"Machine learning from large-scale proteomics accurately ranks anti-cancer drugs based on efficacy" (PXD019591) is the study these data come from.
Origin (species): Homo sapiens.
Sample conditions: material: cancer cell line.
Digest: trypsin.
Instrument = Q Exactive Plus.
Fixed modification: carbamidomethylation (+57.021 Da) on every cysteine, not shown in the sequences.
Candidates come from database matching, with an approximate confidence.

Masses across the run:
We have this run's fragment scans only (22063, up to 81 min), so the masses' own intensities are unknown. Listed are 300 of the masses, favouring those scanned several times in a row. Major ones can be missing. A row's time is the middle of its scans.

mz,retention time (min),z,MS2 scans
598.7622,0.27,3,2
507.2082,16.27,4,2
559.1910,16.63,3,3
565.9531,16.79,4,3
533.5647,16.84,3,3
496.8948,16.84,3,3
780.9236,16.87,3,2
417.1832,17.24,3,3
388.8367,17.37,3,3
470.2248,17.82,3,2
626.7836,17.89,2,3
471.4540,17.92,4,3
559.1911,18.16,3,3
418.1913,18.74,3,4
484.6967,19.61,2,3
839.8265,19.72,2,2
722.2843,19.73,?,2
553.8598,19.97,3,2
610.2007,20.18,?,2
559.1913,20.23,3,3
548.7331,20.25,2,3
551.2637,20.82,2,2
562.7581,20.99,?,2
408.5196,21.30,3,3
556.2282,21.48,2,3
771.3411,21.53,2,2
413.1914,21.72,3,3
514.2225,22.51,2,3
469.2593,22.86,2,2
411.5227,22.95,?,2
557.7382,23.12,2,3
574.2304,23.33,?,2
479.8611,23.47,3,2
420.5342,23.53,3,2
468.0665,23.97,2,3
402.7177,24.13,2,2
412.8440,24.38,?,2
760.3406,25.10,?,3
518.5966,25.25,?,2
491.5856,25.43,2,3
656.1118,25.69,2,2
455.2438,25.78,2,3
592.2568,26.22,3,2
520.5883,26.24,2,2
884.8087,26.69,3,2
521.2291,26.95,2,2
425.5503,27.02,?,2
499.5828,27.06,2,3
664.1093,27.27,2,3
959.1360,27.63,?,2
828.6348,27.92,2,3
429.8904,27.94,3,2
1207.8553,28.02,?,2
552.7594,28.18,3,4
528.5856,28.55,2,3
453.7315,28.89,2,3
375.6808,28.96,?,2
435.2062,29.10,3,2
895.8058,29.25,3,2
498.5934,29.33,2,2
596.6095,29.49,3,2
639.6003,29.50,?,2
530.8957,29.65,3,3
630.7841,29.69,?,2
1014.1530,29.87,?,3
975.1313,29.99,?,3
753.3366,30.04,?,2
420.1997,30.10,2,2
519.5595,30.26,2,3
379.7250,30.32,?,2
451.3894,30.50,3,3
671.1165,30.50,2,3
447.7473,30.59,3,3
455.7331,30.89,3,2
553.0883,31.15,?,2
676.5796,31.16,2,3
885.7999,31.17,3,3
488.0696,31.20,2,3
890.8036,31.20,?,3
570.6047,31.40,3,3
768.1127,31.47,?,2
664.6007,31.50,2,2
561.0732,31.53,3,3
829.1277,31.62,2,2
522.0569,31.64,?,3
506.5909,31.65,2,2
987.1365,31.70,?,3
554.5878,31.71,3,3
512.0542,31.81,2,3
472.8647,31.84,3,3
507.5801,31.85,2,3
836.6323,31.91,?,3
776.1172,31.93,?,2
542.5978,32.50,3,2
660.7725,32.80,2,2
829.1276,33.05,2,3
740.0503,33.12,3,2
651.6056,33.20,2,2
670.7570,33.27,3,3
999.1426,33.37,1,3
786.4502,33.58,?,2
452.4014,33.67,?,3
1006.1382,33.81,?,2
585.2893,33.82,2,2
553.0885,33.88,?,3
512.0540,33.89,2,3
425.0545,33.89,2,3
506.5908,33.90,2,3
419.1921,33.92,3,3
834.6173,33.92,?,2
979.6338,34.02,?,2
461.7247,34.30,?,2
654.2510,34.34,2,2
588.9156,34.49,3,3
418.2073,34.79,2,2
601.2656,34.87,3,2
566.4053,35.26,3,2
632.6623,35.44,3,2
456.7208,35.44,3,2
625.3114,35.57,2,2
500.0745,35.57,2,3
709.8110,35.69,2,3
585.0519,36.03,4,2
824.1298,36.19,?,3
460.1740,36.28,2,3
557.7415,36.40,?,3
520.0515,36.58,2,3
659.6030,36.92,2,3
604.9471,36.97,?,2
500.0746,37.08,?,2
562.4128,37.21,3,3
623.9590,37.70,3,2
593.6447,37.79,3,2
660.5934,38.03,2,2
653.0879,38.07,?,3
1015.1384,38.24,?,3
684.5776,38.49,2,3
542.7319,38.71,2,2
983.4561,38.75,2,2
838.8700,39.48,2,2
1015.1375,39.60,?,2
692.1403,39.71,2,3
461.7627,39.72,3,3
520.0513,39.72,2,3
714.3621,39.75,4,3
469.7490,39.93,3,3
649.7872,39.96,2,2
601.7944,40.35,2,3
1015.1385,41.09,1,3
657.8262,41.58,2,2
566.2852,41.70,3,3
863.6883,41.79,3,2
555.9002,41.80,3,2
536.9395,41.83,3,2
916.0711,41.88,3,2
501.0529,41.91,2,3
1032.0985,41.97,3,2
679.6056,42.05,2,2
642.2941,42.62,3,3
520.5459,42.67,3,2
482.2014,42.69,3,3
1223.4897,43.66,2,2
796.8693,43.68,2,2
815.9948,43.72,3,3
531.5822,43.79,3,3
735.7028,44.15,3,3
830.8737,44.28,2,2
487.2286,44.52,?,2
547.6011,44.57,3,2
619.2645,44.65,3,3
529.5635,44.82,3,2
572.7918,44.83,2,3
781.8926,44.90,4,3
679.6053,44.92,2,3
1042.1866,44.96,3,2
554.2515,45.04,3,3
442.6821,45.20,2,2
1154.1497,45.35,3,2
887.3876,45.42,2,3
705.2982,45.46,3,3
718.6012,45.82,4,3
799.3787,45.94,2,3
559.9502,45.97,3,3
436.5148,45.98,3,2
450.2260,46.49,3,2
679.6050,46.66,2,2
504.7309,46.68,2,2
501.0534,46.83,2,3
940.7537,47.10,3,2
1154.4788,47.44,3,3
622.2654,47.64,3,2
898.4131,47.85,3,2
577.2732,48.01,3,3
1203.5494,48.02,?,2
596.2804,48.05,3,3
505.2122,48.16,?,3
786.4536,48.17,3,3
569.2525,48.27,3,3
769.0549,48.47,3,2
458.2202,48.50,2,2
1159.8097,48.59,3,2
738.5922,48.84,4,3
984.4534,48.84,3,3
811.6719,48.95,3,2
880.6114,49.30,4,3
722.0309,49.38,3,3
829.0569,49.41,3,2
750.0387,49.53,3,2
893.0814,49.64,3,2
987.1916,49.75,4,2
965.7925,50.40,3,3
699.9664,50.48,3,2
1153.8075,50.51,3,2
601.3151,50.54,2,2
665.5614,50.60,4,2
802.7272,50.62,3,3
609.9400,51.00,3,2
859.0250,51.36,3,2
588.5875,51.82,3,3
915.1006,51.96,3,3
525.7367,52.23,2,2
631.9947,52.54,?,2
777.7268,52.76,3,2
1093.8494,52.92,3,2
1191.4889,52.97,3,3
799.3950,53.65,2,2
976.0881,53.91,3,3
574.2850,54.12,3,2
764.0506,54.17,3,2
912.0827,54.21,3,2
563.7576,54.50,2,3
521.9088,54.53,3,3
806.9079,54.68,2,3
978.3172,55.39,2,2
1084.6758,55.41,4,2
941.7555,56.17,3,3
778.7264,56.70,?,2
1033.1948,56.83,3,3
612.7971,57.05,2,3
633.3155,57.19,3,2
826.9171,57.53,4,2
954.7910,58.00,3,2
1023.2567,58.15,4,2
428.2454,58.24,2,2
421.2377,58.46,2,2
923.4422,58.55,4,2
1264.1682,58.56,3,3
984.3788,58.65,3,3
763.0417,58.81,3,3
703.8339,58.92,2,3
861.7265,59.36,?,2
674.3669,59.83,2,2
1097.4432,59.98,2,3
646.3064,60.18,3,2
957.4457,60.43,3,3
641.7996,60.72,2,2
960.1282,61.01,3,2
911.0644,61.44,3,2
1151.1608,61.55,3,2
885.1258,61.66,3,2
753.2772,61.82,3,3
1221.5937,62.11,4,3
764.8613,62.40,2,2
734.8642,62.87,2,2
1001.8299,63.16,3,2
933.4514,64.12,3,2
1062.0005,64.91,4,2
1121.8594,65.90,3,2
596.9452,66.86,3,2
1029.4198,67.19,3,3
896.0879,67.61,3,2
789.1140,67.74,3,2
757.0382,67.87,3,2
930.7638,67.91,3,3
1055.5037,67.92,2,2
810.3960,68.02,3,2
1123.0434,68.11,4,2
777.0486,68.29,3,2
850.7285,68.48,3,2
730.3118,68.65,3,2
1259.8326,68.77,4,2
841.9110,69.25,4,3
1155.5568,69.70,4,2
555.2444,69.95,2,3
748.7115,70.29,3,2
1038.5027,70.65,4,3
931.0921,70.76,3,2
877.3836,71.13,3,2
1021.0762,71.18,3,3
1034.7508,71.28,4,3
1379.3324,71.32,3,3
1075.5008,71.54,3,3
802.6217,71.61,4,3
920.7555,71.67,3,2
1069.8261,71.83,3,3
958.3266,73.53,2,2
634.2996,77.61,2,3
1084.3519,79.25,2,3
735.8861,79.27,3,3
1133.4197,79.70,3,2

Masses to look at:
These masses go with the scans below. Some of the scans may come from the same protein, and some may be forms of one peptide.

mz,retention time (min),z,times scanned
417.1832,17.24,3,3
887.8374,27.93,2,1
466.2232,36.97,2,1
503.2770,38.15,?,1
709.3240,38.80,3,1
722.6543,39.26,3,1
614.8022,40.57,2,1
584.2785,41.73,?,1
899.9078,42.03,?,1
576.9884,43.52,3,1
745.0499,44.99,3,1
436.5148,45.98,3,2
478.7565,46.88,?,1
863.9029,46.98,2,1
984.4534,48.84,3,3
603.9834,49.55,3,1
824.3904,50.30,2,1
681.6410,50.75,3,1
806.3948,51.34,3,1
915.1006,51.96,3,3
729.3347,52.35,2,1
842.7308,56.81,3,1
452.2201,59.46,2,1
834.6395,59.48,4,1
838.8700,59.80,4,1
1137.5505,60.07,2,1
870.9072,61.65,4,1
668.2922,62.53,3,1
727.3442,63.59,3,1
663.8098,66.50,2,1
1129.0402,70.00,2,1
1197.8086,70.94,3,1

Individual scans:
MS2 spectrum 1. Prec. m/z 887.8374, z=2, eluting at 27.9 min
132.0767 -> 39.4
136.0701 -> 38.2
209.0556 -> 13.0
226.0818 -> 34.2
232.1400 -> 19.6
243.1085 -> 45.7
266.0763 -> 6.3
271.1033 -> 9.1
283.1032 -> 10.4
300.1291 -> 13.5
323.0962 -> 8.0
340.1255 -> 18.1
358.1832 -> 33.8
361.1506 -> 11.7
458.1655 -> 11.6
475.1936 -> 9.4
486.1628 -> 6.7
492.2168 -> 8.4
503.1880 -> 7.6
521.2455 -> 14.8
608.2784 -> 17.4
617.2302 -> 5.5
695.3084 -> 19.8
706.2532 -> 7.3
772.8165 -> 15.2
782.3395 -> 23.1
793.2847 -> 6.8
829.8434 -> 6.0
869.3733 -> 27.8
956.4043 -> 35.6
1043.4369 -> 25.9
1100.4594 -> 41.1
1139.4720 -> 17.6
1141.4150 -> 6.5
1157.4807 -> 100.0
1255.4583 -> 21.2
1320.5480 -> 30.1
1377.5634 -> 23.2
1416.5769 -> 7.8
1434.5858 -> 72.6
Match: NQGGYGGSSSSSSYGS(+79.97)GR
P(correct): 0.99
Protein: Heterogeneous nuclear ribonucleoprotein A1 (HNRNPA1, P09651) (or a close relative)
Labelled peaks:
226.0818: b2-17
232.1400: y2
243.1085: b2
283.1032: b3-17
300.1291: b3
340.1255: b4-17
358.1832: y4-98
503.1880: b5-17
521.2455: y5-98
608.2784: y6-98
617.2302: b7-17
695.3084: y7-98
706.2532: y6
782.3395: y8-98
793.2847: y7
869.3733: y9-98
956.4043: y10-98
1043.4369: y11-98
1100.4594: y12-98
1141.4150: y11
1157.4807: y13-98
1255.4583: y13
1320.5480: y14-98
1377.5634: y15-98
1434.5858: y16-98

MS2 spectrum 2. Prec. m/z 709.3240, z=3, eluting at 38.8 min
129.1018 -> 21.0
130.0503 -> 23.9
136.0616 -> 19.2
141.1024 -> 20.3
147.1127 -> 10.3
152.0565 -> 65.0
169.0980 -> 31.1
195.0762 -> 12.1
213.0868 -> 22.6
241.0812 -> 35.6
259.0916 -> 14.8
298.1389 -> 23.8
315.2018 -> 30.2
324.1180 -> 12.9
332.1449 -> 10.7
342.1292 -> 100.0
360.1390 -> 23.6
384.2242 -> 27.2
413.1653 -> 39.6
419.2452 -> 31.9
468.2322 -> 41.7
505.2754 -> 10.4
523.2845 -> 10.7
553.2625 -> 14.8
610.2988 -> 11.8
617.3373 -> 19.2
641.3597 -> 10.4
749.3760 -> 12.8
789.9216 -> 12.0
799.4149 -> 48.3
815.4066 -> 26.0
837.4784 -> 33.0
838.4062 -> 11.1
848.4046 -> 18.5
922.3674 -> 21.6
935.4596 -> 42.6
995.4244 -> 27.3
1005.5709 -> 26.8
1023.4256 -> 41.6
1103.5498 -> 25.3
Match: unknown

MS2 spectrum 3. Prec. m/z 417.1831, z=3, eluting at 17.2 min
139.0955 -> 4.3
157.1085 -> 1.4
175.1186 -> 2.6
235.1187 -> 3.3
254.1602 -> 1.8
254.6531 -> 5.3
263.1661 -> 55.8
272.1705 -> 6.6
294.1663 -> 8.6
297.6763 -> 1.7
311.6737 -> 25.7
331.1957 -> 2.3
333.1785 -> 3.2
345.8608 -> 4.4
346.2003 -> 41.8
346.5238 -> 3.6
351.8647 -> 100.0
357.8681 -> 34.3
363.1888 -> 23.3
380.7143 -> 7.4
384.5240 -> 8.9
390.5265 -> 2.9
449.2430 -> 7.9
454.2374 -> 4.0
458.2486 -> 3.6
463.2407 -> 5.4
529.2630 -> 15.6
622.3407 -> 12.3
Match: RHS(+79.97)PS(+79.97)PRPR
P(correct): 0.99
Protein: Serine/arginine repetitive matrix protein 1 (SRRM1, Q8IYB3)
Labelled peaks:
157.1085: y1-18
175.1186: y1
254.1602: y2-18
254.6531: y4-17^2
263.1661: y4^2
272.1705: y2
294.1663: b2
297.6763: y5-98^2
346.2003: y6-98^2
363.1888: b3-98
384.5240: p-98^3

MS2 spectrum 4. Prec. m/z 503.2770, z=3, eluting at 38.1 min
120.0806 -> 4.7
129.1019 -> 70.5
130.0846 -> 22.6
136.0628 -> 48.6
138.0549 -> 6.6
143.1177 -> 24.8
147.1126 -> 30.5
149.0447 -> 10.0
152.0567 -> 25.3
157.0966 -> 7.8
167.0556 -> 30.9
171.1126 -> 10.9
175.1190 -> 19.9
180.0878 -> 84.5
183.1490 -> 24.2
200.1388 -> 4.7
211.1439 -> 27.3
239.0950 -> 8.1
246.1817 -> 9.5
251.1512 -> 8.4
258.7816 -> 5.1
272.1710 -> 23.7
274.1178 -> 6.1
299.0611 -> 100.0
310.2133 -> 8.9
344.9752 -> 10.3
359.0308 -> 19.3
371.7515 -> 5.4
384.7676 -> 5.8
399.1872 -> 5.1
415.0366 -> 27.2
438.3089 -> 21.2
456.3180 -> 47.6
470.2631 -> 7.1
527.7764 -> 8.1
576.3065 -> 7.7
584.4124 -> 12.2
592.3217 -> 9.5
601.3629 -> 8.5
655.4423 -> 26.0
Match: KT(+79.97)SEVDLAKPLVK
P(correct): 0.55
Competing matches: KTS(+79.97)EVDLAKPLVK (0.40)
The peaks do not settle the modification site.
Protein: Programmed cell death 6-interacting protein (PDCD6IP, Q8WUM4)
Labelled peaks (top candidate):
129.1019: y1-18
130.0846: y1-17
147.1126: y1
246.1817: y2
384.7676: y7^2
438.3089: y4-18
456.3180: y4
584.4124: y5
655.4423: y6

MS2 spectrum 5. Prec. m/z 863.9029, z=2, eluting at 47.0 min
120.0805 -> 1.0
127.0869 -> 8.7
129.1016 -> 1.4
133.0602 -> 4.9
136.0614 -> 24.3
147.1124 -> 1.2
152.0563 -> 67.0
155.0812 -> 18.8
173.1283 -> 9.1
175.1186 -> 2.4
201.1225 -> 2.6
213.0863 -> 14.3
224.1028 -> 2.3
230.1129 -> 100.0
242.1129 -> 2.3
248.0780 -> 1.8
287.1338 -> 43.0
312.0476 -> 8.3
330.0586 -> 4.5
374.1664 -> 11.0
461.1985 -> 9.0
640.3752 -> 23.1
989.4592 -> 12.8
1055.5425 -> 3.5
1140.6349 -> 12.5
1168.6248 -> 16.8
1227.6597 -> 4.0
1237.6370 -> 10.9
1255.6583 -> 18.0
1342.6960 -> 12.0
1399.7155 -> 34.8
Match: SIS(+79.97)LTRPGSSSLSSGPN
P(correct): 0.55
Competing matches: SISLT(+79.97)RPGSSSLSSGPN (0.20); S(+79.97)ISLTRPGSSSLSSGPN (0.05); SISLTRPGS(+79.97)SSLSSGPN (0.05)
The peaks do not settle the modification site.
Protein: Pleckstrin homology domain-containing family A member 2 (PLEKHA2, Q9HB19)
Labelled peaks (top candidate):
127.0869: PG-28 internal
133.0602: y1
155.0812: PG internal
173.1283: a2
201.1225: b2
213.0863: y2-17
224.1028: PGS-18 internal
230.1129: y2
242.1129: PGS internal
287.1338: y3
374.1664: y4
461.1985: y5
640.3752: b6-98
989.4592: y11
1055.5425: b11-98
1168.6248: b12-98
1255.6583: b13-98
1342.6960: b14-98
1399.7155: b15-98

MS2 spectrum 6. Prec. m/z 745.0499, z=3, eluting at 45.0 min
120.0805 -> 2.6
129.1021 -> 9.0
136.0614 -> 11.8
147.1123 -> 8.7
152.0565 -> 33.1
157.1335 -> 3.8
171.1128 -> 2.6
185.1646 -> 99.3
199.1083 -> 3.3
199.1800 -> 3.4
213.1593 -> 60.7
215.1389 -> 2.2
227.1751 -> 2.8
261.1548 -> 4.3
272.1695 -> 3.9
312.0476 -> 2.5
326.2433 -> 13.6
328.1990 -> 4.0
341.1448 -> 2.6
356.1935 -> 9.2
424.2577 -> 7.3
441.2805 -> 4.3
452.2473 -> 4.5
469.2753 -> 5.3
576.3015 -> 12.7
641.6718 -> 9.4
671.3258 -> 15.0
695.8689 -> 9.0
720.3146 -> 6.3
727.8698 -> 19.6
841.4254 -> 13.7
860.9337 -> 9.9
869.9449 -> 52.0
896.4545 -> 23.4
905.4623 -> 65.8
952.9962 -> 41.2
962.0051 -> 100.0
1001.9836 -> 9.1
Match: VILAGNLLS(+79.97)HSTQSRDSINK
P(correct): 0.30
Competing matches: VILAGNLLSHSTQS(+79.97)RDSINK (0.15); VILAGNLLSHSTQSRDS(+79.97)INK (0.15); VILAGNLLSHS(+79.97)TQSRDSINK (0.15)
The peaks do not settle the modification site.
Protein: DNA polymerase delta subunit 2 (POLD2, P49005), if the peptide is right
Labelled peaks (top candidate):
129.1021: y1-18
147.1123: y1
185.1646: a2
199.1800: IL-28 internal
213.1593: b2
227.1751: IL internal
261.1548: y2
326.2433: b3
356.1935: LAGN internal
576.3015: y5
671.3258: y12-98^2
720.3146: y12^2
727.8698: y13-98^2
841.4254: y15-98^2
869.9449: y16-98^2
905.4623: y17-98^2
962.0051: y18-98^2
1001.9836: y18-18^2

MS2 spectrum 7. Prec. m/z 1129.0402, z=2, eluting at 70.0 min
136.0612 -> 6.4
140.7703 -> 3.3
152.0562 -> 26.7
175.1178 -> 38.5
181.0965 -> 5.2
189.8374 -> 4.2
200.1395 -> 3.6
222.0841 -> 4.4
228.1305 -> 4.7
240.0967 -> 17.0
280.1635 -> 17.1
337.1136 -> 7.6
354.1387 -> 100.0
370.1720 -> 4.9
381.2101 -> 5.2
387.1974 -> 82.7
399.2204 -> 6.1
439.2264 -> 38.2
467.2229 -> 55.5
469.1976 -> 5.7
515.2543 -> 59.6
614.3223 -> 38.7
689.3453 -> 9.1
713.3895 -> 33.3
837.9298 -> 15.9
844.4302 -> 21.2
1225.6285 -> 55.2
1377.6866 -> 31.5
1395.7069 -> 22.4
Match: (-17.03)-QQNLPTVTS(+79.97)PGNLMVVQPDR
P(correct): 0.85
Competing matches: (-17.03)-QQNLPTVT(+79.97)SPGNLMVVQPDR (0.10)
The peaks do not settle the modification site.
Protein: Phosphoinositide 3-kinase adapter protein 1 (PIK3AP1, Q6ZUJ8)
Labelled peaks (top candidate):
175.1178: y1
222.0841: b2-18
240.0967: b2
337.1136: b3-17
354.1387: b3
370.1720: y3-17
387.1974: y3
399.2204: PTVT internal
439.2264: a4
467.2229: b4
515.2543: y4
614.3223: y5
713.3895: y6
844.4302: y7
1225.6285: y11
1395.7069: y13-98

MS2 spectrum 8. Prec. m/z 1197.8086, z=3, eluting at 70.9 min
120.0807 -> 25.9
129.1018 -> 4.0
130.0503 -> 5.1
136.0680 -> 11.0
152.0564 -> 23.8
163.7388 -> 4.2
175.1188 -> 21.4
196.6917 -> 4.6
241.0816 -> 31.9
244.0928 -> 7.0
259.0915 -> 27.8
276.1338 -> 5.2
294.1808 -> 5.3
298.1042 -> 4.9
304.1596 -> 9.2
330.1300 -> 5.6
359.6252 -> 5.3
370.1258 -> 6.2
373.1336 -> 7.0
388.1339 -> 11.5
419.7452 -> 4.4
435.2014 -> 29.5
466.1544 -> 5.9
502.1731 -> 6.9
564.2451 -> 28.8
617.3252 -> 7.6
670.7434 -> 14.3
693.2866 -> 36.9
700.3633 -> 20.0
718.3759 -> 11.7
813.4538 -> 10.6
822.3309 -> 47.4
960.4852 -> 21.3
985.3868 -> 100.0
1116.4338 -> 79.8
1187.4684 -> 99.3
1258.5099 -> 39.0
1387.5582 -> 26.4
Match: ISSLS(+79.97)FTLEEEEEGGEEEEEAAMYEEEMER
P(correct): 0.30
Competing matches: ISS(+79.97)LSFTLEEEEEGGEEEEEAAMYEEEMER (0.25); IS(+79.97)SLSFTLEEEEEGGEEEEEAAMYEEEMER (0.25); ISSLSFT(+79.97)LEEEEEGGEEEEEAAMYEEEMER (0.10)
The peaks do not settle the modification site.
Protein: Protein FAM50A (FAM50A, Q14320)
Labelled peaks (top candidate):
120.0807: imm. F
175.1188: y1
241.0816: EE-18 internal
244.0928: EGG internal
259.0915: EE internal
304.1596: y2
330.1300: EEA internal
370.1258: EEE-18 internal
373.1336: EEGG internal
388.1339: EEE internal
435.2014: y3
564.2451: y4
617.3252: b6-98
693.2866: y5
718.3759: b7-98
822.3309: y6
985.3868: y7
1116.4338: y8
1187.4684: y9
1258.5099: y10
1387.5582: y11

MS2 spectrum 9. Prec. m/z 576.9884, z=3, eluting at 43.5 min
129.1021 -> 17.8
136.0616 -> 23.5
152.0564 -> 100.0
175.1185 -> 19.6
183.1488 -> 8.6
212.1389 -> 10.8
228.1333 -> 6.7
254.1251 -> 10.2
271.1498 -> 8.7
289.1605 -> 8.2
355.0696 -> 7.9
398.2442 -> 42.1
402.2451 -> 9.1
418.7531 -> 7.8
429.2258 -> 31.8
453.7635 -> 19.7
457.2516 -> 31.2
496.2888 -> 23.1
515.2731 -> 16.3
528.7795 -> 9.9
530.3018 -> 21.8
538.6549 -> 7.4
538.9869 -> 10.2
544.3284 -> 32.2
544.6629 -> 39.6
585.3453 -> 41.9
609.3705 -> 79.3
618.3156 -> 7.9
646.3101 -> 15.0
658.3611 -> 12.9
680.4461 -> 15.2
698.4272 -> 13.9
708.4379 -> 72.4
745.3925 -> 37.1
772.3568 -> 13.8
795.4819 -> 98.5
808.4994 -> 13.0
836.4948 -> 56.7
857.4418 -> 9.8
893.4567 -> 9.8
Match: RPEILVQPLKVS(+79.97)NR
P(correct): 0.99
Protein: MAGUK p55 subfamily member 7 (MPP7, Q5T2T1)
Labelled peaks:
175.1185: y1
228.1333: VQ internal
271.1498: y2-18
289.1605: y2
398.2442: y7-98^2
418.7531: b7^2
457.2516: y4-98
496.2888: b4
544.3284: p-98^3
544.6629: p-98^3+i
585.3453: y5-98
609.3705: b5
680.4461: a6
698.4272: y6-98
708.4379: b6
795.4819: y7-98
808.4994: a7
836.4948: b7
893.4567: y7

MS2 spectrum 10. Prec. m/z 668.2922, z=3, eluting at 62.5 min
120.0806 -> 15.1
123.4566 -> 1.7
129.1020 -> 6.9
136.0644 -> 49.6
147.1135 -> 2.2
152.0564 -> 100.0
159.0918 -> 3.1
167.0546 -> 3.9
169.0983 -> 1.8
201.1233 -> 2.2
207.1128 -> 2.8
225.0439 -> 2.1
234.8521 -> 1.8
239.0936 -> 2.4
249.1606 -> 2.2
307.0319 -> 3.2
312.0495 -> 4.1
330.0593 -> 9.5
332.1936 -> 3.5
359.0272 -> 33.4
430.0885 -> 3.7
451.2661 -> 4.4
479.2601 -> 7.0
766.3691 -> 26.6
Match: YAS(+79.97)NVCFTTLGTEFGQK
P(correct): 0.30
Competing matches: YASNVCFTT(+79.97)LGTEFGQK (0.30); YASNVCFT(+79.97)TLGTEFGQK (0.25)
The peaks do not settle the modification site.
Protein: Sacsin (SACS, Q9NZJ4)
Labelled peaks (top candidate):
120.0806: imm. F
129.1020: y1-18
147.1135: y1
207.1128: a2
332.1936: y3
479.2601: y4
766.3691: y7

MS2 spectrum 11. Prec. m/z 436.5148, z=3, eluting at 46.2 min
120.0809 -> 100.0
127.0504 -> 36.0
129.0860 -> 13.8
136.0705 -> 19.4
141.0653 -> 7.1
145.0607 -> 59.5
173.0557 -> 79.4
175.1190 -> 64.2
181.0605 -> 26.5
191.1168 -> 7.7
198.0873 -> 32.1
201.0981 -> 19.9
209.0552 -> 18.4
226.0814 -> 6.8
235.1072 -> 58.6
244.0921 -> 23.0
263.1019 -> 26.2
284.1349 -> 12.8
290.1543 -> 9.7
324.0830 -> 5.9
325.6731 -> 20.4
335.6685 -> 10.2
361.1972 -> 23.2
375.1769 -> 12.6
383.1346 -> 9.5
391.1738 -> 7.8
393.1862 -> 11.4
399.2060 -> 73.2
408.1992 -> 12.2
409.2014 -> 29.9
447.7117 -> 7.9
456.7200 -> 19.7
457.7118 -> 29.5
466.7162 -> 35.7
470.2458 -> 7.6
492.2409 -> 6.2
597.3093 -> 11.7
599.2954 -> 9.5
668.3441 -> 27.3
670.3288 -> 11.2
Match: unassigned

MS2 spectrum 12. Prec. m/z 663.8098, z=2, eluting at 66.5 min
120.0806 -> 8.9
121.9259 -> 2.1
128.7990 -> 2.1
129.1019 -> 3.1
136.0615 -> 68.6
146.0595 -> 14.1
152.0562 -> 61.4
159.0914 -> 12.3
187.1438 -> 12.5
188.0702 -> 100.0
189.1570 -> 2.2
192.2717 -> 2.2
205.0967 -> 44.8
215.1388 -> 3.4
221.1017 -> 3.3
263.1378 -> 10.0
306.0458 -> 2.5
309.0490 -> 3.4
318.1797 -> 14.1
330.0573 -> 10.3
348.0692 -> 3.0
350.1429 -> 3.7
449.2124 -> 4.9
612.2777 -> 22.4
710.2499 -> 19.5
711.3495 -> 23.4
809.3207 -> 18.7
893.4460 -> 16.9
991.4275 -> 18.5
Match: VYT(+79.97)HEVVTLW
P(correct): 0.99
Protein: Cyclin-dependent kinase 1 (CDK1, P06493)
Labelled peaks:
159.0914: imm. W
205.0967: y1
263.1378: b2
318.1797: y2
612.2777: b5-98
710.2499: b5
711.3495: b6-98
809.3207: b6
991.4275: b8-18

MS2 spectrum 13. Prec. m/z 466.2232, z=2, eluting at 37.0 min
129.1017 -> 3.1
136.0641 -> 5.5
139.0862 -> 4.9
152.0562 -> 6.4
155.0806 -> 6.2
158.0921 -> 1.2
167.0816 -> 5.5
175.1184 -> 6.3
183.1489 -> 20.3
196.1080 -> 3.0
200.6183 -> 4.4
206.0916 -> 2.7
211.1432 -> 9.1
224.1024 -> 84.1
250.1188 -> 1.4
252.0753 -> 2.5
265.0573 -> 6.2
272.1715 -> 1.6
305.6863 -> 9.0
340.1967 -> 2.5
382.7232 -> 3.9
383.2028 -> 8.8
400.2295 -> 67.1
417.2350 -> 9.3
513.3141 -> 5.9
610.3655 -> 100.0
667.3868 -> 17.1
Match: S(+79.97)PGPLPGAR
P(correct): 0.99
Protein: Insulin gene enhancer protein ISL-2 (ISL2, Q96A47)
Labelled peaks:
155.0806: PG internal
158.0921: y1-17
167.0816: b2-98
175.1184: y1
183.1489: PL-28 internal
200.6183: y4^2
211.1432: PL internal
224.1024: b3-98
265.0573: b2
305.6863: y6^2
382.7232: y8^2
383.2028: y4-17
400.2295: y4
417.2350: p-98^2
513.3141: y5
610.3655: y6
667.3868: y7

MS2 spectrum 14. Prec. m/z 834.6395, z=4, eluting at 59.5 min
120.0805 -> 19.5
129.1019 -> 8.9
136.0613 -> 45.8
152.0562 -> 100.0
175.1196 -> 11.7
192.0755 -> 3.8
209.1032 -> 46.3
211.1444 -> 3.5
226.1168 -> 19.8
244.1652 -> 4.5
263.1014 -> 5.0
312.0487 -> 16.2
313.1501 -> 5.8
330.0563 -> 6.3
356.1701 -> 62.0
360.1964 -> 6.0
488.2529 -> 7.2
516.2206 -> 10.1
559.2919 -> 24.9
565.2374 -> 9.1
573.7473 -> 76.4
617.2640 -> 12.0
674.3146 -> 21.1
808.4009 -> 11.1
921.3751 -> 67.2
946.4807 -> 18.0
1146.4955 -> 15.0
Match: AHFPLGANPFLERPQS(+79.97)FISPQSCDAQGQR
P(correct): 0.85
Protein: Calpain-7 (CAPN7, Q9Y6W3)
Labelled peaks:
120.0805: imm. F
175.1196: y1
209.1032: b2
211.1444: PL internal
226.1168: PQ internal
313.1501: SPQ internal
356.1701: b3
360.1964: y3
488.2529: y4
516.2206: y9-18^2
559.2919: y5
565.2374: y10-17^2
573.7473: y10^2
617.2640: y11^2
674.3146: y6
808.4009: b8
921.3751: y8
946.4807: b17-98^2
1146.4955: y10

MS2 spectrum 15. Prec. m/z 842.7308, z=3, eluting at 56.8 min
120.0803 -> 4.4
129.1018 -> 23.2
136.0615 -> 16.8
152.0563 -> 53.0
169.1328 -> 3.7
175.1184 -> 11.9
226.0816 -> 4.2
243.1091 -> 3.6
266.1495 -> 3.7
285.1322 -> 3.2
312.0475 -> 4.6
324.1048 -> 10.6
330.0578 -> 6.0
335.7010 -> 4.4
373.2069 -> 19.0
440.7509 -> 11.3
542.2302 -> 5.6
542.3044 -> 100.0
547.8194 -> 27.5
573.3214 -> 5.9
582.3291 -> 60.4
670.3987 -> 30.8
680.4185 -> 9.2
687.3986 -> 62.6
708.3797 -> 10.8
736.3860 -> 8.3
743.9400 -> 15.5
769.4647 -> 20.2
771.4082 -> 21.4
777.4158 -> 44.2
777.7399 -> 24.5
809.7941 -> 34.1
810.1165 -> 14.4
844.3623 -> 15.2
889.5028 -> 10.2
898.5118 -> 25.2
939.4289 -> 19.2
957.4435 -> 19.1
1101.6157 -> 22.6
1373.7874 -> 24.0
Match: S(+79.97)SSQSTFHIPLS(+79.97)PVEVKPGNVR
P(correct): 0.35
Competing matches: SS(+79.97)SQSTFHIPLS(+79.97)PVEVKPGNVR (0.15); SSSQS(+79.97)TFHIPLS(+79.97)PVEVKPGNVR (0.15); SSS(+79.97)QSTFHIPLS(+79.97)PVEVKPGNVR (0.15)
The peaks do not settle the modification site.
Protein: Rho guanine nucleotide exchange factor 11 (ARHGEF11, O15085)
Labelled peaks (top candidate):
120.0803: imm. F
175.1184: y1
285.1322: FH internal
335.7010: y6^2
440.7509: y8-18^2
542.3044: y5
547.8194: y10^2
582.3291: y11-98^2
670.3987: y6
687.3986: y13-98^2
736.3860: y13^2
743.9400: y14-98^2
769.4647: y7
844.3623: b8-98
898.5118: y8
957.4435: b9-98
1373.7874: y13-98

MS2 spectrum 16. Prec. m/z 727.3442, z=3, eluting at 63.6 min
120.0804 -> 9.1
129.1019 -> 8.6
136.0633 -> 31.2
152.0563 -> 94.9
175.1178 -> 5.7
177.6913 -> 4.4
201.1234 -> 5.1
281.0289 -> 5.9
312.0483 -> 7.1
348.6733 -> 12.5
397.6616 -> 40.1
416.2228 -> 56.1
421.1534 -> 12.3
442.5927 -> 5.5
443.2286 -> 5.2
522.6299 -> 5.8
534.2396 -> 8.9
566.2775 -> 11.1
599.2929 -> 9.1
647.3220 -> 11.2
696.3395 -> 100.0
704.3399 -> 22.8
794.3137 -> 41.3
Match: PYCLLGIEQGVGVPGGS(+79.97)PGSR
P(correct): 0.90
Protein: Protein unc-13 homolog D (UNC13D, Q70J99)
Labelled peaks:
175.1178: y1
348.6733: y8-98^2
397.6616: y8^2
416.2228: y4
421.1534: b3
534.2396: b4
599.2929: y7-98
647.3220: b5
696.3395: y8-98
704.3399: b6
794.3137: y8

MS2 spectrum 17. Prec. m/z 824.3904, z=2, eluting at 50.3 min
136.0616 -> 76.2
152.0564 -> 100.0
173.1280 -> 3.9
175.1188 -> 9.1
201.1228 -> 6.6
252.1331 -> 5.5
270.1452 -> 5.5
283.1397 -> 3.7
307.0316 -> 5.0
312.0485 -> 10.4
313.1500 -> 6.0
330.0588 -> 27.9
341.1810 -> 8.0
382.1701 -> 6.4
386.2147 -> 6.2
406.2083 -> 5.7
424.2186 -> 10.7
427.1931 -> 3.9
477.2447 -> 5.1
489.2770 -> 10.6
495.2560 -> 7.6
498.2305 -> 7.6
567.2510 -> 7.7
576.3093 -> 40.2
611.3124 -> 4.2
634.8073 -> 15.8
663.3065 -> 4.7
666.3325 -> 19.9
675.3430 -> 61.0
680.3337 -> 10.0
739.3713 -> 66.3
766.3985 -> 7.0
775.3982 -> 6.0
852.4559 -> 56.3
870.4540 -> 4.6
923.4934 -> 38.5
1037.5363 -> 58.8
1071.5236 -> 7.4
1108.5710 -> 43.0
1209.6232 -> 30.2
Match: LSS(+79.97)ATANALYSSNLR
P(correct): 0.98
Protein: Protein FAM83H (FAM83H, Q6ZRV2)
Labelled peaks:
173.1280: a2
175.1188: y1
201.1228: b2
270.1452: b3-98
341.1810: b4-98
489.2770: y4
576.3093: y5
675.3430: y13-98^2
739.3713: y6
775.3982: p-98^2
852.4559: y7
923.4934: y8
1037.5363: y9
1108.5710: y10
1209.6232: y11

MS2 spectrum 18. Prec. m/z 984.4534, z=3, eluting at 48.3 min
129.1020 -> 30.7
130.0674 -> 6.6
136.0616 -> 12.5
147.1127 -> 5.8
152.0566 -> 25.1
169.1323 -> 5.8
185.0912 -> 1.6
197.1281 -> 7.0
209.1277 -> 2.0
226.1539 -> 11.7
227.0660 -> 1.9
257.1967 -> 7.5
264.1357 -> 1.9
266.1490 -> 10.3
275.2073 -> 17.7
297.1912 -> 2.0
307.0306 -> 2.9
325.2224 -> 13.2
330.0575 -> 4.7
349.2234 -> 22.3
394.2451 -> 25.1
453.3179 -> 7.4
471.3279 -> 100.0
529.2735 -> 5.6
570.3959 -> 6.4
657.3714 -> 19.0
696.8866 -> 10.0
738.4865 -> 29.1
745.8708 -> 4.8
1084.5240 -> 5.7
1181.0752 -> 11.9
Match: KPPAPPS(+79.97)PVQSQS(+79.97)PSTNWS(+79.97)PAVPVKK
P(correct): 0.55
Competing matches: KPPAPPS(+79.97)PVQSQS(+79.97)PS(+79.97)TNWSPAVPVKK (0.10); KPPAPPS(+79.97)PVQS(+79.97)QSPSTNWS(+79.97)PAVPVKK (0.10)
The peaks do not settle the modification site.
Protein: Serine/arginine repetitive matrix protein 1 (SRRM1, Q8IYB3), if the peptide is right
Labelled peaks (top candidate):
129.1020: y1-18
147.1127: y1
169.1323: PV-28 internal
185.0912: PS internal
197.1281: PV internal
209.1277: b2-17
226.1539: b2
257.1967: y2-18
266.1490: PPA internal
275.2073: y2
325.2224: PVK internal
394.2451: b4
453.3179: y4-18
471.3279: y4
570.3959: y5
657.3714: b7-98
696.8866: y13-98^2
738.4865: y7
745.8708: y13^2

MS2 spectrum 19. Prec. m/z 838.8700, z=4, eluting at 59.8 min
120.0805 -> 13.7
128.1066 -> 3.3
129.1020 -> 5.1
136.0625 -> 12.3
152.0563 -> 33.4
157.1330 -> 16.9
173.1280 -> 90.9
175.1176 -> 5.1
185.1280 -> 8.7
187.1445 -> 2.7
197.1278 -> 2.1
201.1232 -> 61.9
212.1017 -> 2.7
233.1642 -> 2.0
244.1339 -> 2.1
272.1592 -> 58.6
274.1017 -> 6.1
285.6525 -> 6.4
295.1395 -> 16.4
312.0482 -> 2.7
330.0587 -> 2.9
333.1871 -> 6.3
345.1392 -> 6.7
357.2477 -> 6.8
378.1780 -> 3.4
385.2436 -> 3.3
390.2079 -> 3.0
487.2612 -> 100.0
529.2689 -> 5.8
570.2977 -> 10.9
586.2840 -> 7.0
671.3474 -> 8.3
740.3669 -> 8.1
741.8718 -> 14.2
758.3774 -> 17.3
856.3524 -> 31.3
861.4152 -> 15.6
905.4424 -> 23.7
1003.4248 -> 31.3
Match: TVAISDAAQLPHDYCTT(+79.97)PGGTLFSTT(+79.97)PGGTR
P(correct): 0.45
Competing matches: TVAIS(+79.97)DAAQLPHDYCTTPGGTLFSTT(+79.97)PGGTR (0.20); TVAISDAAQLPHDYCT(+79.97)TPGGTLFSTT(+79.97)PGGTR (0.10); TVAISDAAQLPHDY(+79.97)CTTPGGTLFSTT(+79.97)PGGTR (0.10)
The peaks do not settle the modification site.
Protein: Eukaryotic translation initiation factor 4E-binding protein 2 (EIF4EBP2, Q13542)
Labelled peaks (top candidate):
120.0805: imm. F
157.1330: AI-28 internal
173.1280: a2
175.1176: y1
185.1280: AI internal
201.1232: b2
212.1017: PGG internal
244.1339: y5^2
272.1592: b3
274.1017: SDA internal
285.6525: y6-98^2
333.1871: y3
345.1392: SDAA internal
357.2477: a4
385.2436: b4
390.2079: y4
487.2612: y5
570.2977: y6-98
671.3474: y7-98
758.3774: y8-98
856.3524: y8
905.4424: y9-98
1003.4248: y9

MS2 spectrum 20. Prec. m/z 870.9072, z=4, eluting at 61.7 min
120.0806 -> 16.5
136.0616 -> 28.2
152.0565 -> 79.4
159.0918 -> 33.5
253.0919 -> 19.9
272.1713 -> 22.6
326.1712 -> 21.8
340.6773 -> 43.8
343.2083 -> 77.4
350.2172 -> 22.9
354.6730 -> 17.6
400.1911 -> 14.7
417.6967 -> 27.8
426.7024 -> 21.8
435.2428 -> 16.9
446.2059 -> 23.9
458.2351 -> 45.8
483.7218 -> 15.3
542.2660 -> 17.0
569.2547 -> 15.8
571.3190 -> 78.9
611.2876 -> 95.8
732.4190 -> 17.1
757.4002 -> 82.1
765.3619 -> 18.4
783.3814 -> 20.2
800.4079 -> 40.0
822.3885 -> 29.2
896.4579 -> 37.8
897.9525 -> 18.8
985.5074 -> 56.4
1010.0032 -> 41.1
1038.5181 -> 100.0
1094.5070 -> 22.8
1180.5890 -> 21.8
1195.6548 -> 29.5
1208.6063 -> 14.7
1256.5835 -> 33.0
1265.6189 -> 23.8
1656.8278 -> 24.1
Match: RNEAAS(+79.97)PGSGGGGGGLGPGAHGYGPSPIDLWLDAPR
P(correct): 0.98
Protein: Homeobox protein Hox-A10 (HOXA10, P31260)
Labelled peaks:
159.0918: imm. W
272.1713: y2
326.1712: PID internal
343.2083: y3
354.6730: b7-98^2
400.1911: b3
426.7024: b9-98^2
458.2351: y4
483.7218: b11-98^2
542.2660: b5
569.2547: b14-98^2
571.3190: y5
611.2876: b6-98
757.4002: y6
765.3619: b8-98
800.4079: y14^2
985.5074: y8
1010.0032: y19^2
1038.5181: y20^2
1094.5070: b26-98^2
1180.5890: y24^2
1195.6548: y10
1656.8278: y15
Probable co-eluting peptide: VIHDNFGIVEGLM(+15.99)TTVHAITATQK, 3+, precursor 871.12. Ions: b3 350.2172, y7 732.4190, b7 783.3814, b8 896.4579

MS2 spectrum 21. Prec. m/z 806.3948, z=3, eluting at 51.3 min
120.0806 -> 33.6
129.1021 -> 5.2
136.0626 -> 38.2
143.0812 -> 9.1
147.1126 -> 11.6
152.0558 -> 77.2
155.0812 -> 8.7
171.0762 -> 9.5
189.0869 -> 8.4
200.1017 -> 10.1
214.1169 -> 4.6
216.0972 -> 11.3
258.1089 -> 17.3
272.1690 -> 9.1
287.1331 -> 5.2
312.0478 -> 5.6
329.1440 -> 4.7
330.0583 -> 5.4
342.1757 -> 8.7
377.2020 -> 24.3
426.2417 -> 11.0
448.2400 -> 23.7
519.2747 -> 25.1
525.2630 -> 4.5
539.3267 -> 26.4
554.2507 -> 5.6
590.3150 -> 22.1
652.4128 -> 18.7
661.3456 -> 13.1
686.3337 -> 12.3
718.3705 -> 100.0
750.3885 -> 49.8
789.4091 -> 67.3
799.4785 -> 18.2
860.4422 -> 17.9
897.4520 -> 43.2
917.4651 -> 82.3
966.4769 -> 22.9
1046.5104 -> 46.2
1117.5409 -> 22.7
Match: LRSS(+79.97)LIFSTSQAEGAAGAAAATEK
P(correct): 0.55
Competing matches: LRS(+79.97)SLIFSTSQAEGAAGAAAATEK (0.40)
The peaks do not settle the modification site.
Protein: Protein FAM83H (FAM83H, Q6ZRV2)
Labelled peaks (top candidate):
120.0806: imm. F
129.1021: y1-18
143.0812: AA internal
147.1126: y1
171.0762: ST-18 internal
189.0869: ST internal
200.1017: QA internal
214.1169: AAA internal
216.0972: SQ internal
258.1089: AEG internal
287.1331: SQA internal
329.1440: QAE internal
377.2020: y3
426.2417: b4-98
448.2400: y4
519.2747: y5
539.3267: b5-98
590.3150: y6
652.4128: b6-98
661.3456: y7
686.3337: b12^2
718.3705: y8
750.3885: b6
789.4091: y9
799.4785: b7-98
860.4422: y10
897.4520: b7
917.4651: y11
966.4769: b8-18
1046.5104: y12
1117.5409: y13

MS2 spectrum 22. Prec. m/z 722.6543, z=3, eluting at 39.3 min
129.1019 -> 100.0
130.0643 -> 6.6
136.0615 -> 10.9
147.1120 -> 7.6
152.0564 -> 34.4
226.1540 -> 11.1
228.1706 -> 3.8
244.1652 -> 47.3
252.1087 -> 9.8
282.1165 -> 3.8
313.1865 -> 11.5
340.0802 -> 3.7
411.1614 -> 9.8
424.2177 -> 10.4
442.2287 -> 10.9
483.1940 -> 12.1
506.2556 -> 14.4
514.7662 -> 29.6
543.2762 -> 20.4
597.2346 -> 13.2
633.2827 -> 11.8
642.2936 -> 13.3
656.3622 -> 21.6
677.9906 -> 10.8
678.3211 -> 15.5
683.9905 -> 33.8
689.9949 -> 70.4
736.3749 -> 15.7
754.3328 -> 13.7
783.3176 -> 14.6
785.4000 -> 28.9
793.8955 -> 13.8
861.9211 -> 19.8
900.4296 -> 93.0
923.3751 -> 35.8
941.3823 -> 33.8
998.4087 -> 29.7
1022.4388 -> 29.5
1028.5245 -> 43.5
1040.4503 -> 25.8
Match: GGSGSHNWGTVKDELTES(+79.97)PK
P(correct): 0.99
Protein: SERPINE1 mRNA-binding protein 1 (SERBP1, Q8NC51)
Labelled peaks:
129.1019: y1-18
147.1120: y1
226.1540: y2-18
228.1706: VK internal
244.1652: y2
252.1087: HN internal
282.1165: GSH internal
313.1865: y3-98
411.1614: y3
442.2287: y4-98
483.1940: b6
514.7662: y9-98^2
543.2762: y5-98
597.2346: b7
633.2827: b13-18^2
642.2936: b13^2
656.3622: y6-98
689.9949: p-98^3
736.3749: y13-98^2
754.3328: y6
783.3176: b8
785.4000: y7-98
861.9211: y15-98^2
900.4296: y8-98
923.3751: b10-18
941.3823: b10
998.4087: y8
1022.4388: b11-18
1028.5245: y9-98
1040.4503: b11

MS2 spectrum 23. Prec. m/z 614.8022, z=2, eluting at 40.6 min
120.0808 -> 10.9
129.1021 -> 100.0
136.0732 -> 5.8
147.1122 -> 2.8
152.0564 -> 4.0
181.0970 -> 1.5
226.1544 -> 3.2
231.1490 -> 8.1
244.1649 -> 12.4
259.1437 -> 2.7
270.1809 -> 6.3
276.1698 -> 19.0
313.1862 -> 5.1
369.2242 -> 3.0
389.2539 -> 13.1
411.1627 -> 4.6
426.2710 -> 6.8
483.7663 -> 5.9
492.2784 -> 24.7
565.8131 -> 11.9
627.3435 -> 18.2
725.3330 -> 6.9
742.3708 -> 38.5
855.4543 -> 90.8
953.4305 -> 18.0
Match: FKIDSNIS(+79.97)PK
P(correct): 0.99
Protein: ESF1 homolog (ESF1, Q9H501)
Labelled peaks:
120.0808: imm. F
129.1021: y1-18
147.1122: y1
226.1544: y2-18
244.1649: y2
259.1437: b2-17
276.1698: b2
313.1862: y3-98
389.2539: b3
411.1627: y3
426.2710: y4-98
492.2784: y9-98^2
565.8131: p-98^2
627.3435: y6-98
742.3708: y7-98
855.4543: y8-98
953.4305: y8

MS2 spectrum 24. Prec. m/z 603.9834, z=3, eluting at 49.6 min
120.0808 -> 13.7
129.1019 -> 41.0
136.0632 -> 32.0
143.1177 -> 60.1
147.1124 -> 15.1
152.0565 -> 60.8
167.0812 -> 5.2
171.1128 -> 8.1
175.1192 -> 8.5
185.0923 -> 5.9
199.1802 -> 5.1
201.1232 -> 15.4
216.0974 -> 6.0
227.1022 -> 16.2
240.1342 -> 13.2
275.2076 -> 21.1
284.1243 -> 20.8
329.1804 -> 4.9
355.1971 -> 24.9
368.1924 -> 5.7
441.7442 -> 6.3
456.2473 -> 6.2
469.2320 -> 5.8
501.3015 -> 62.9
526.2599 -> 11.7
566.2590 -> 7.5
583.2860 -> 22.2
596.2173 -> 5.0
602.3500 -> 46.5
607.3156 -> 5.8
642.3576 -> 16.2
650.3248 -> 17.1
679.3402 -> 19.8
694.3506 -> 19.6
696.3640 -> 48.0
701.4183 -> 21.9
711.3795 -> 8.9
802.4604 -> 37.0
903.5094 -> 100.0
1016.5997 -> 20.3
Match: GIS(+79.97)QTNLITTVTPEKK
P(correct): 0.90
Competing matches: GISQT(+79.97)NLITTVTPEKK (0.10)
The peaks do not settle the modification site.
Protein: Band 4.1-like protein 3 (EPB41L3, Q9Y2J2)
Labelled peaks (top candidate):
129.1019: y1-18
143.1177: a2
147.1124: y1
171.1128: b2
201.1232: TV internal
216.0974: TN internal
227.1022: PE internal
240.1342: b3-98
275.2076: y2
329.1804: TNL internal
355.1971: PEK internal
368.1924: b4-98
456.2473: TPEK internal
501.3015: y4
583.2860: b6-98
602.3500: y5
696.3640: b7-98
701.4183: y6
802.4604: y7
903.5094: y8
1016.5997: y9

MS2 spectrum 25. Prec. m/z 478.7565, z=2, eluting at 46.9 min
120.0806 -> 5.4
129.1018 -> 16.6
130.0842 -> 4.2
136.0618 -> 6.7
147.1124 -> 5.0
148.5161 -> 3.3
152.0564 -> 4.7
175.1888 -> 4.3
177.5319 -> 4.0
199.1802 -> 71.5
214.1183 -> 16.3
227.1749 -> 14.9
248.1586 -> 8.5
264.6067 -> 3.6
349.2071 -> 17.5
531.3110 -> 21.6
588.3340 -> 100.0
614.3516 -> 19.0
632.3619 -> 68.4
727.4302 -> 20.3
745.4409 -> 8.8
Match: LLTS(+79.97)ITTK
P(correct): 0.95
Protein: Anillin (ANLN, Q9NQW6)
Labelled peaks:
129.1018: y1-18
130.0842: y1-17
147.1124: y1
199.1802: a2
227.1749: b2
248.1586: y2
349.2071: y3
531.3110: y5-98
632.3619: y6-98
745.4409: y7-98

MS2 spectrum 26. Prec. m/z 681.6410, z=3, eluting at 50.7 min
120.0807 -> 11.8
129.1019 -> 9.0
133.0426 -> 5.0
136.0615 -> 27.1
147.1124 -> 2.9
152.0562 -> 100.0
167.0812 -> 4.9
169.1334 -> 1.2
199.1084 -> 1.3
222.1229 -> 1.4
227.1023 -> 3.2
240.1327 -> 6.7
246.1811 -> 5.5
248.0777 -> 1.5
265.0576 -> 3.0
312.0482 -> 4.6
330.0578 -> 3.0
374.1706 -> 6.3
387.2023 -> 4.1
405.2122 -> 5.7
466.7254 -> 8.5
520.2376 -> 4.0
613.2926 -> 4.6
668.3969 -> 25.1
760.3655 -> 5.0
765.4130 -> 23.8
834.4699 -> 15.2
Match: not identified

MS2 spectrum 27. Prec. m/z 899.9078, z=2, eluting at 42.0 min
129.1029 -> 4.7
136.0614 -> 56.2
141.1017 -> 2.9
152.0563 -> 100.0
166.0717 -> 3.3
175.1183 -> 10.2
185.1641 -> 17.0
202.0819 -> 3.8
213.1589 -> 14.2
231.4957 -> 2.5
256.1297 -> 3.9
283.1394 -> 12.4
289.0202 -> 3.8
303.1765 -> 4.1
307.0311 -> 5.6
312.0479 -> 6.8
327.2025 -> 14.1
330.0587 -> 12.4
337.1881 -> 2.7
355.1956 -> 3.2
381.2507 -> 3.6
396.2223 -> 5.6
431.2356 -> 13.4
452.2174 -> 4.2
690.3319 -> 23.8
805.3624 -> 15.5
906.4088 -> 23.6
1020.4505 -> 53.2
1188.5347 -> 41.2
Match: LVNSVS(+79.97)VNTDCVQQR
P(correct): 0.98
Protein: NEDD4-binding protein 2 (N4BP2, Q86UW6)
Labelled peaks:
175.1183: y1
185.1641: a2
202.0819: NS internal
213.1589: b2
303.1765: y2
327.2025: b3
396.2223: b4-18
431.2356: y3
690.3319: y5
805.3624: y6
906.4088: y7
1020.4505: y8
1188.5347: y10-98

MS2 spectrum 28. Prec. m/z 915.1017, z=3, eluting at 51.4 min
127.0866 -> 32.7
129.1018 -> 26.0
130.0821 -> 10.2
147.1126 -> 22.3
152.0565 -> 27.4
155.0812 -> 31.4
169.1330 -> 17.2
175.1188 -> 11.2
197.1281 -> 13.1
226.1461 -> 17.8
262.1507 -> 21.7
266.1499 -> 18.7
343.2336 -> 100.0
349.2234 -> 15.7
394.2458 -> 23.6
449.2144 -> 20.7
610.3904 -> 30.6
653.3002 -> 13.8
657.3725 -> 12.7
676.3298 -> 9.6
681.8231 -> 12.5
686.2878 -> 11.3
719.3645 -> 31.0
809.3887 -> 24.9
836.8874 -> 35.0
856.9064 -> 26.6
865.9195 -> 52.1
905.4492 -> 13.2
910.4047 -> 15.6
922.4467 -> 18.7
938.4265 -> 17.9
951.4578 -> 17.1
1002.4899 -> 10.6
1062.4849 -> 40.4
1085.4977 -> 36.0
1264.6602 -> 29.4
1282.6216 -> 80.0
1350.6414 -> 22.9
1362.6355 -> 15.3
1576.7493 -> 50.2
Match: KPPAPPS(+79.97)PVQSQSPSTNWS(+79.97)PAVPVK
P(correct): 0.70
Competing matches: KPPAPPS(+79.97)PVQSQSPST(+79.97)NWSPAVPVK (0.05)
The peaks do not settle the modification site.
Protein: Serine/arginine repetitive matrix protein 1 (SRRM1, Q8IYB3), if the peptide is right
Labelled peaks (top candidate):
129.1018: y1-18
147.1126: y1
266.1499: PPA internal
343.2336: y3
394.2458: b4
610.3904: y6
657.3725: b7-98
681.8231: y12^2
686.2878: PPS(+79.97)PVQ internal
951.4578: b9
1264.6602: y12-98
1362.6355: y12

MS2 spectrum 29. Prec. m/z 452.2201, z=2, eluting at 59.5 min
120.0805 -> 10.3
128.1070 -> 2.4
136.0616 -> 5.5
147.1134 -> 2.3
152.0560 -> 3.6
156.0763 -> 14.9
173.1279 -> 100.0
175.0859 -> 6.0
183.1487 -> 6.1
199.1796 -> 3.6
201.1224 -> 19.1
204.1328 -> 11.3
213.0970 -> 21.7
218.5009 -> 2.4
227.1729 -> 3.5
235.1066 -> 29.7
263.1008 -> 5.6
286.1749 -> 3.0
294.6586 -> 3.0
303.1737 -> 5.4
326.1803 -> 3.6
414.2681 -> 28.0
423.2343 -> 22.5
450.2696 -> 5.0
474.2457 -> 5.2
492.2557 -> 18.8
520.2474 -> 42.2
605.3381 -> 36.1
Match: no peptide assigned

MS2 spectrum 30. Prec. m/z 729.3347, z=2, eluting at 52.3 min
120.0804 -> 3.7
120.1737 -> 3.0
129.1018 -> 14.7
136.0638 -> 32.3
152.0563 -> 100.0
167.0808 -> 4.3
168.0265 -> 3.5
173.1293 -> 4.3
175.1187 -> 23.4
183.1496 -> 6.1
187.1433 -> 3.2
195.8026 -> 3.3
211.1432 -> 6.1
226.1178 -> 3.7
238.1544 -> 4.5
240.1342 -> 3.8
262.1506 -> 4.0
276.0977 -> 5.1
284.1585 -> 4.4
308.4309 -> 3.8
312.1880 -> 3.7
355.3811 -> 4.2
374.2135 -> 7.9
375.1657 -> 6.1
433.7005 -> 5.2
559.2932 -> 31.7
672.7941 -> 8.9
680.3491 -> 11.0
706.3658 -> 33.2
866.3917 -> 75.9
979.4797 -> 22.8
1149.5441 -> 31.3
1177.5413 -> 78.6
Match: IPS(+79.97)TICFGQGAAR
P(correct): 0.75
Competing matches: IPST(+79.97)ICFGQGAAR (0.20)
The peaks do not settle the modification site.
Protein: Zinc finger protein 511 (ZNF511, Q8NB15)
Labelled peaks (top candidate):
120.0804: imm. F
175.1187: y1
183.1496: a2
211.1432: b2
374.2135: y4
433.7005: y8^2
559.2932: y6
672.7941: y12^2
680.3491: p-98^2
706.3658: y7
866.3917: y8
979.4797: y9
1149.5441: y11-98

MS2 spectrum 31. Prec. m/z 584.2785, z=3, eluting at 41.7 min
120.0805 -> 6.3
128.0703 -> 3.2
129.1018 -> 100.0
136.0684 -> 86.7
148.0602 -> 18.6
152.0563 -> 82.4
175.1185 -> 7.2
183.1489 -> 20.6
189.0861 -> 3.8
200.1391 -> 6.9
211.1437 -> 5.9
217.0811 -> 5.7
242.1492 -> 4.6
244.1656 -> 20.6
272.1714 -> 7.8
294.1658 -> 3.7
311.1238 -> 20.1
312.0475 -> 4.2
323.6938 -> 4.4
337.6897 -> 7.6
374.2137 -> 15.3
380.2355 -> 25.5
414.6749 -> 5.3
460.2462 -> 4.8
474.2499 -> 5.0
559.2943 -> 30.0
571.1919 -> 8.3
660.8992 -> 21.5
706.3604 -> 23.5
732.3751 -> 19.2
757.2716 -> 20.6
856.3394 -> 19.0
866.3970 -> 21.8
Match: HRIPS(+79.97)TICFGQGAAR
P(correct): 0.65
Competing matches: HRIPST(+79.97)ICFGQGAAR (0.30)
The peaks do not settle the modification site.
Protein: Zinc finger protein 511 (ZNF511, Q8NB15)
Labelled peaks (top candidate):
120.0805: imm. F
175.1185: y1
294.1658: b2
337.6897: b6-98^2
374.2137: y4
474.2499: b8-98^2
559.2943: y6
706.3604: y7
866.3970: y8

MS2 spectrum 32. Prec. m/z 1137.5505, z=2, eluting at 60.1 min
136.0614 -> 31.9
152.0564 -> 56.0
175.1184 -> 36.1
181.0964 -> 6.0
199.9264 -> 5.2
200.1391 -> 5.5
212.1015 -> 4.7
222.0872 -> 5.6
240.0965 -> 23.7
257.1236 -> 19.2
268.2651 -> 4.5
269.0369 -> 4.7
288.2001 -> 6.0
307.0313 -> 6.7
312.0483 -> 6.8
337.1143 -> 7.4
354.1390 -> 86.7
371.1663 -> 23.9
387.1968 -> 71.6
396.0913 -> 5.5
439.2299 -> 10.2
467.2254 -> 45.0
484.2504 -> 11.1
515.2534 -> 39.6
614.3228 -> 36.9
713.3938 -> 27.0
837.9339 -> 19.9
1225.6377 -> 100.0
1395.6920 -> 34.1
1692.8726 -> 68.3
Against scan 7, this peptide measures about 17.02 Da heavier. The peaks in common include scan 7's y1, y3, y4, y5, y6 and y11. Moved by the same mass: scan 7's b2 to 257.1236, b3 to 371.1663, b4 to 484.2504.
Match: QQNLPTVTS(+79.97)PGNLMVVQPDR
P(correct): 0.85
Competing matches: QQNLPTVT(+79.97)SPGNLMVVQPDR (0.10)
The peaks do not settle the modification site.
Protein: Phosphoinositide 3-kinase adapter protein 1 (PIK3AP1, Q6ZUJ8)
Labelled peaks (top candidate):
175.1184: y1
240.0965: b2-17
257.1236: b2
354.1390: b3-17
371.1663: b3
387.1968: y3
467.2254: b4-17
484.2504: b4
515.2534: y4
614.3228: y5
713.3938: y6
1225.6377: y11
1395.6920: y13-98
1692.8726: y16-98

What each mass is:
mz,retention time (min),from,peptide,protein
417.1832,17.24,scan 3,RHS(+79.97)PS(+79.97)PRPR,SRRM1
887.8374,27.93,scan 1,NQGGYGGSSSSSSYGS(+79.97)GR,HNRNPA1 (or a close relative)
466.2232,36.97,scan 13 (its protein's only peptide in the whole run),S(+79.97)PGPLPGAR,ISL2 (rests on one peptide)
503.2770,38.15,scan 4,KT(+79.97)SEVDLAKPLVK (site uncertain),PDCD6IP
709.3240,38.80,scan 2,unlabelled,-
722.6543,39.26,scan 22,GGSGSHNWGTVKDELTES(+79.97)PK,SERBP1
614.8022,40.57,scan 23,FKIDSNIS(+79.97)PK,ESF1
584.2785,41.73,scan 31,HRIPS(+79.97)TICFGQGAAR (site uncertain),ZNF511
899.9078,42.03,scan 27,LVNSVS(+79.97)VNTDCVQQR,N4BP2
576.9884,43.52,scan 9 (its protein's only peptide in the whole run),RPEILVQPLKVS(+79.97)NR,MPP7 (rests on one peptide)
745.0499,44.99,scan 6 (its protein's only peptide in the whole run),VILAGNLLS(+79.97)HSTQSRDSINK (only a guess),"POLD2, if the peptide is right (rests on one peptide)"
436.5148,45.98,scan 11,unlabelled,-
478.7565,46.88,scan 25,LLTS(+79.97)ITTK,ANLN
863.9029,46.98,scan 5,SIS(+79.97)LTRPGSSSLSSGPN (site uncertain),PLEKHA2
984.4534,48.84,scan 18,KPPAPPS(+79.97)PVQSQS(+79.97)PSTNWS(+79.97)PAVPVKK (uncertain),"SRRM1, if the peptide is right"
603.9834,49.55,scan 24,GIS(+79.97)QTNLITTVTPEKK (site uncertain),EPB41L3
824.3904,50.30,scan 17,LSS(+79.97)ATANALYSSNLR,FAM83H
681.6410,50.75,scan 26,unlabelled,-
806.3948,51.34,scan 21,LRSS(+79.97)LIFSTSQAEGAAGAAAATEK (site uncertain),FAM83H
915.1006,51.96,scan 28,KPPAPPS(+79.97)PVQSQSPSTNWS(+79.97)PAVPVK (uncertain),"SRRM1, if the peptide is right"
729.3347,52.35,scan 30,IPS(+79.97)TICFGQGAAR (site uncertain),ZNF511
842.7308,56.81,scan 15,S(+79.97)SSQSTFHIPLS(+79.97)PVEVKPGNVR (site uncertain),ARHGEF11
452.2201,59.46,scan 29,unlabelled,-
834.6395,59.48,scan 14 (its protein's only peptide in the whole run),AHFPLGANPFLERPQS(+79.97)FISPQSCDAQGQR,CAPN7 (rests on one peptide)
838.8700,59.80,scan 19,TVAISDAAQLPHDYCTT(+79.97)PGGTLFSTT(+79.97)PGGTR (site uncertain),EIF4EBP2
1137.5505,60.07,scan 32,QQNLPTVTS(+79.97)PGNLMVVQPDR (site uncertain),PIK3AP1
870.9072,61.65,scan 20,RNEAAS(+79.97)PGSGGGGGGLGPGAHGYGPSPIDLWLDAPR,HOXA10
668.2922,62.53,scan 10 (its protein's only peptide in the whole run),YAS(+79.97)NVCFTTLGTEFGQK (site uncertain),SACS (rests on one peptide)
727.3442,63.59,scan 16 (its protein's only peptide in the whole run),PYCLLGIEQGVGVPGGS(+79.97)PGSR,UNC13D (rests on one peptide)
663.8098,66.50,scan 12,VYT(+79.97)HEVVTLW,CDK1
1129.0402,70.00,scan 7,(-17.03)-QQNLPTVTS(+79.97)PGNLMVVQPDR (site uncertain),PIK3AP1
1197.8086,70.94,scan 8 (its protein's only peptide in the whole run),ISSLS(+79.97)FTLEEEEEGGEEEEEAAMYEEEMER (site uncertain),FAM50A (rests on one peptide)

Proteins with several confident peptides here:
- Scans 17 and 21: 2 peptides of Protein FAM83H (FAM83H, Q6ZRV2). These scans cover residues 682-705 and 1023-1037 of its 1179 residues.
- Scans 30 and 31: 2 peptides of Zinc finger protein 511 (ZNF511, Q8NB15). These scans cover residues 226-240 of its 252 residues.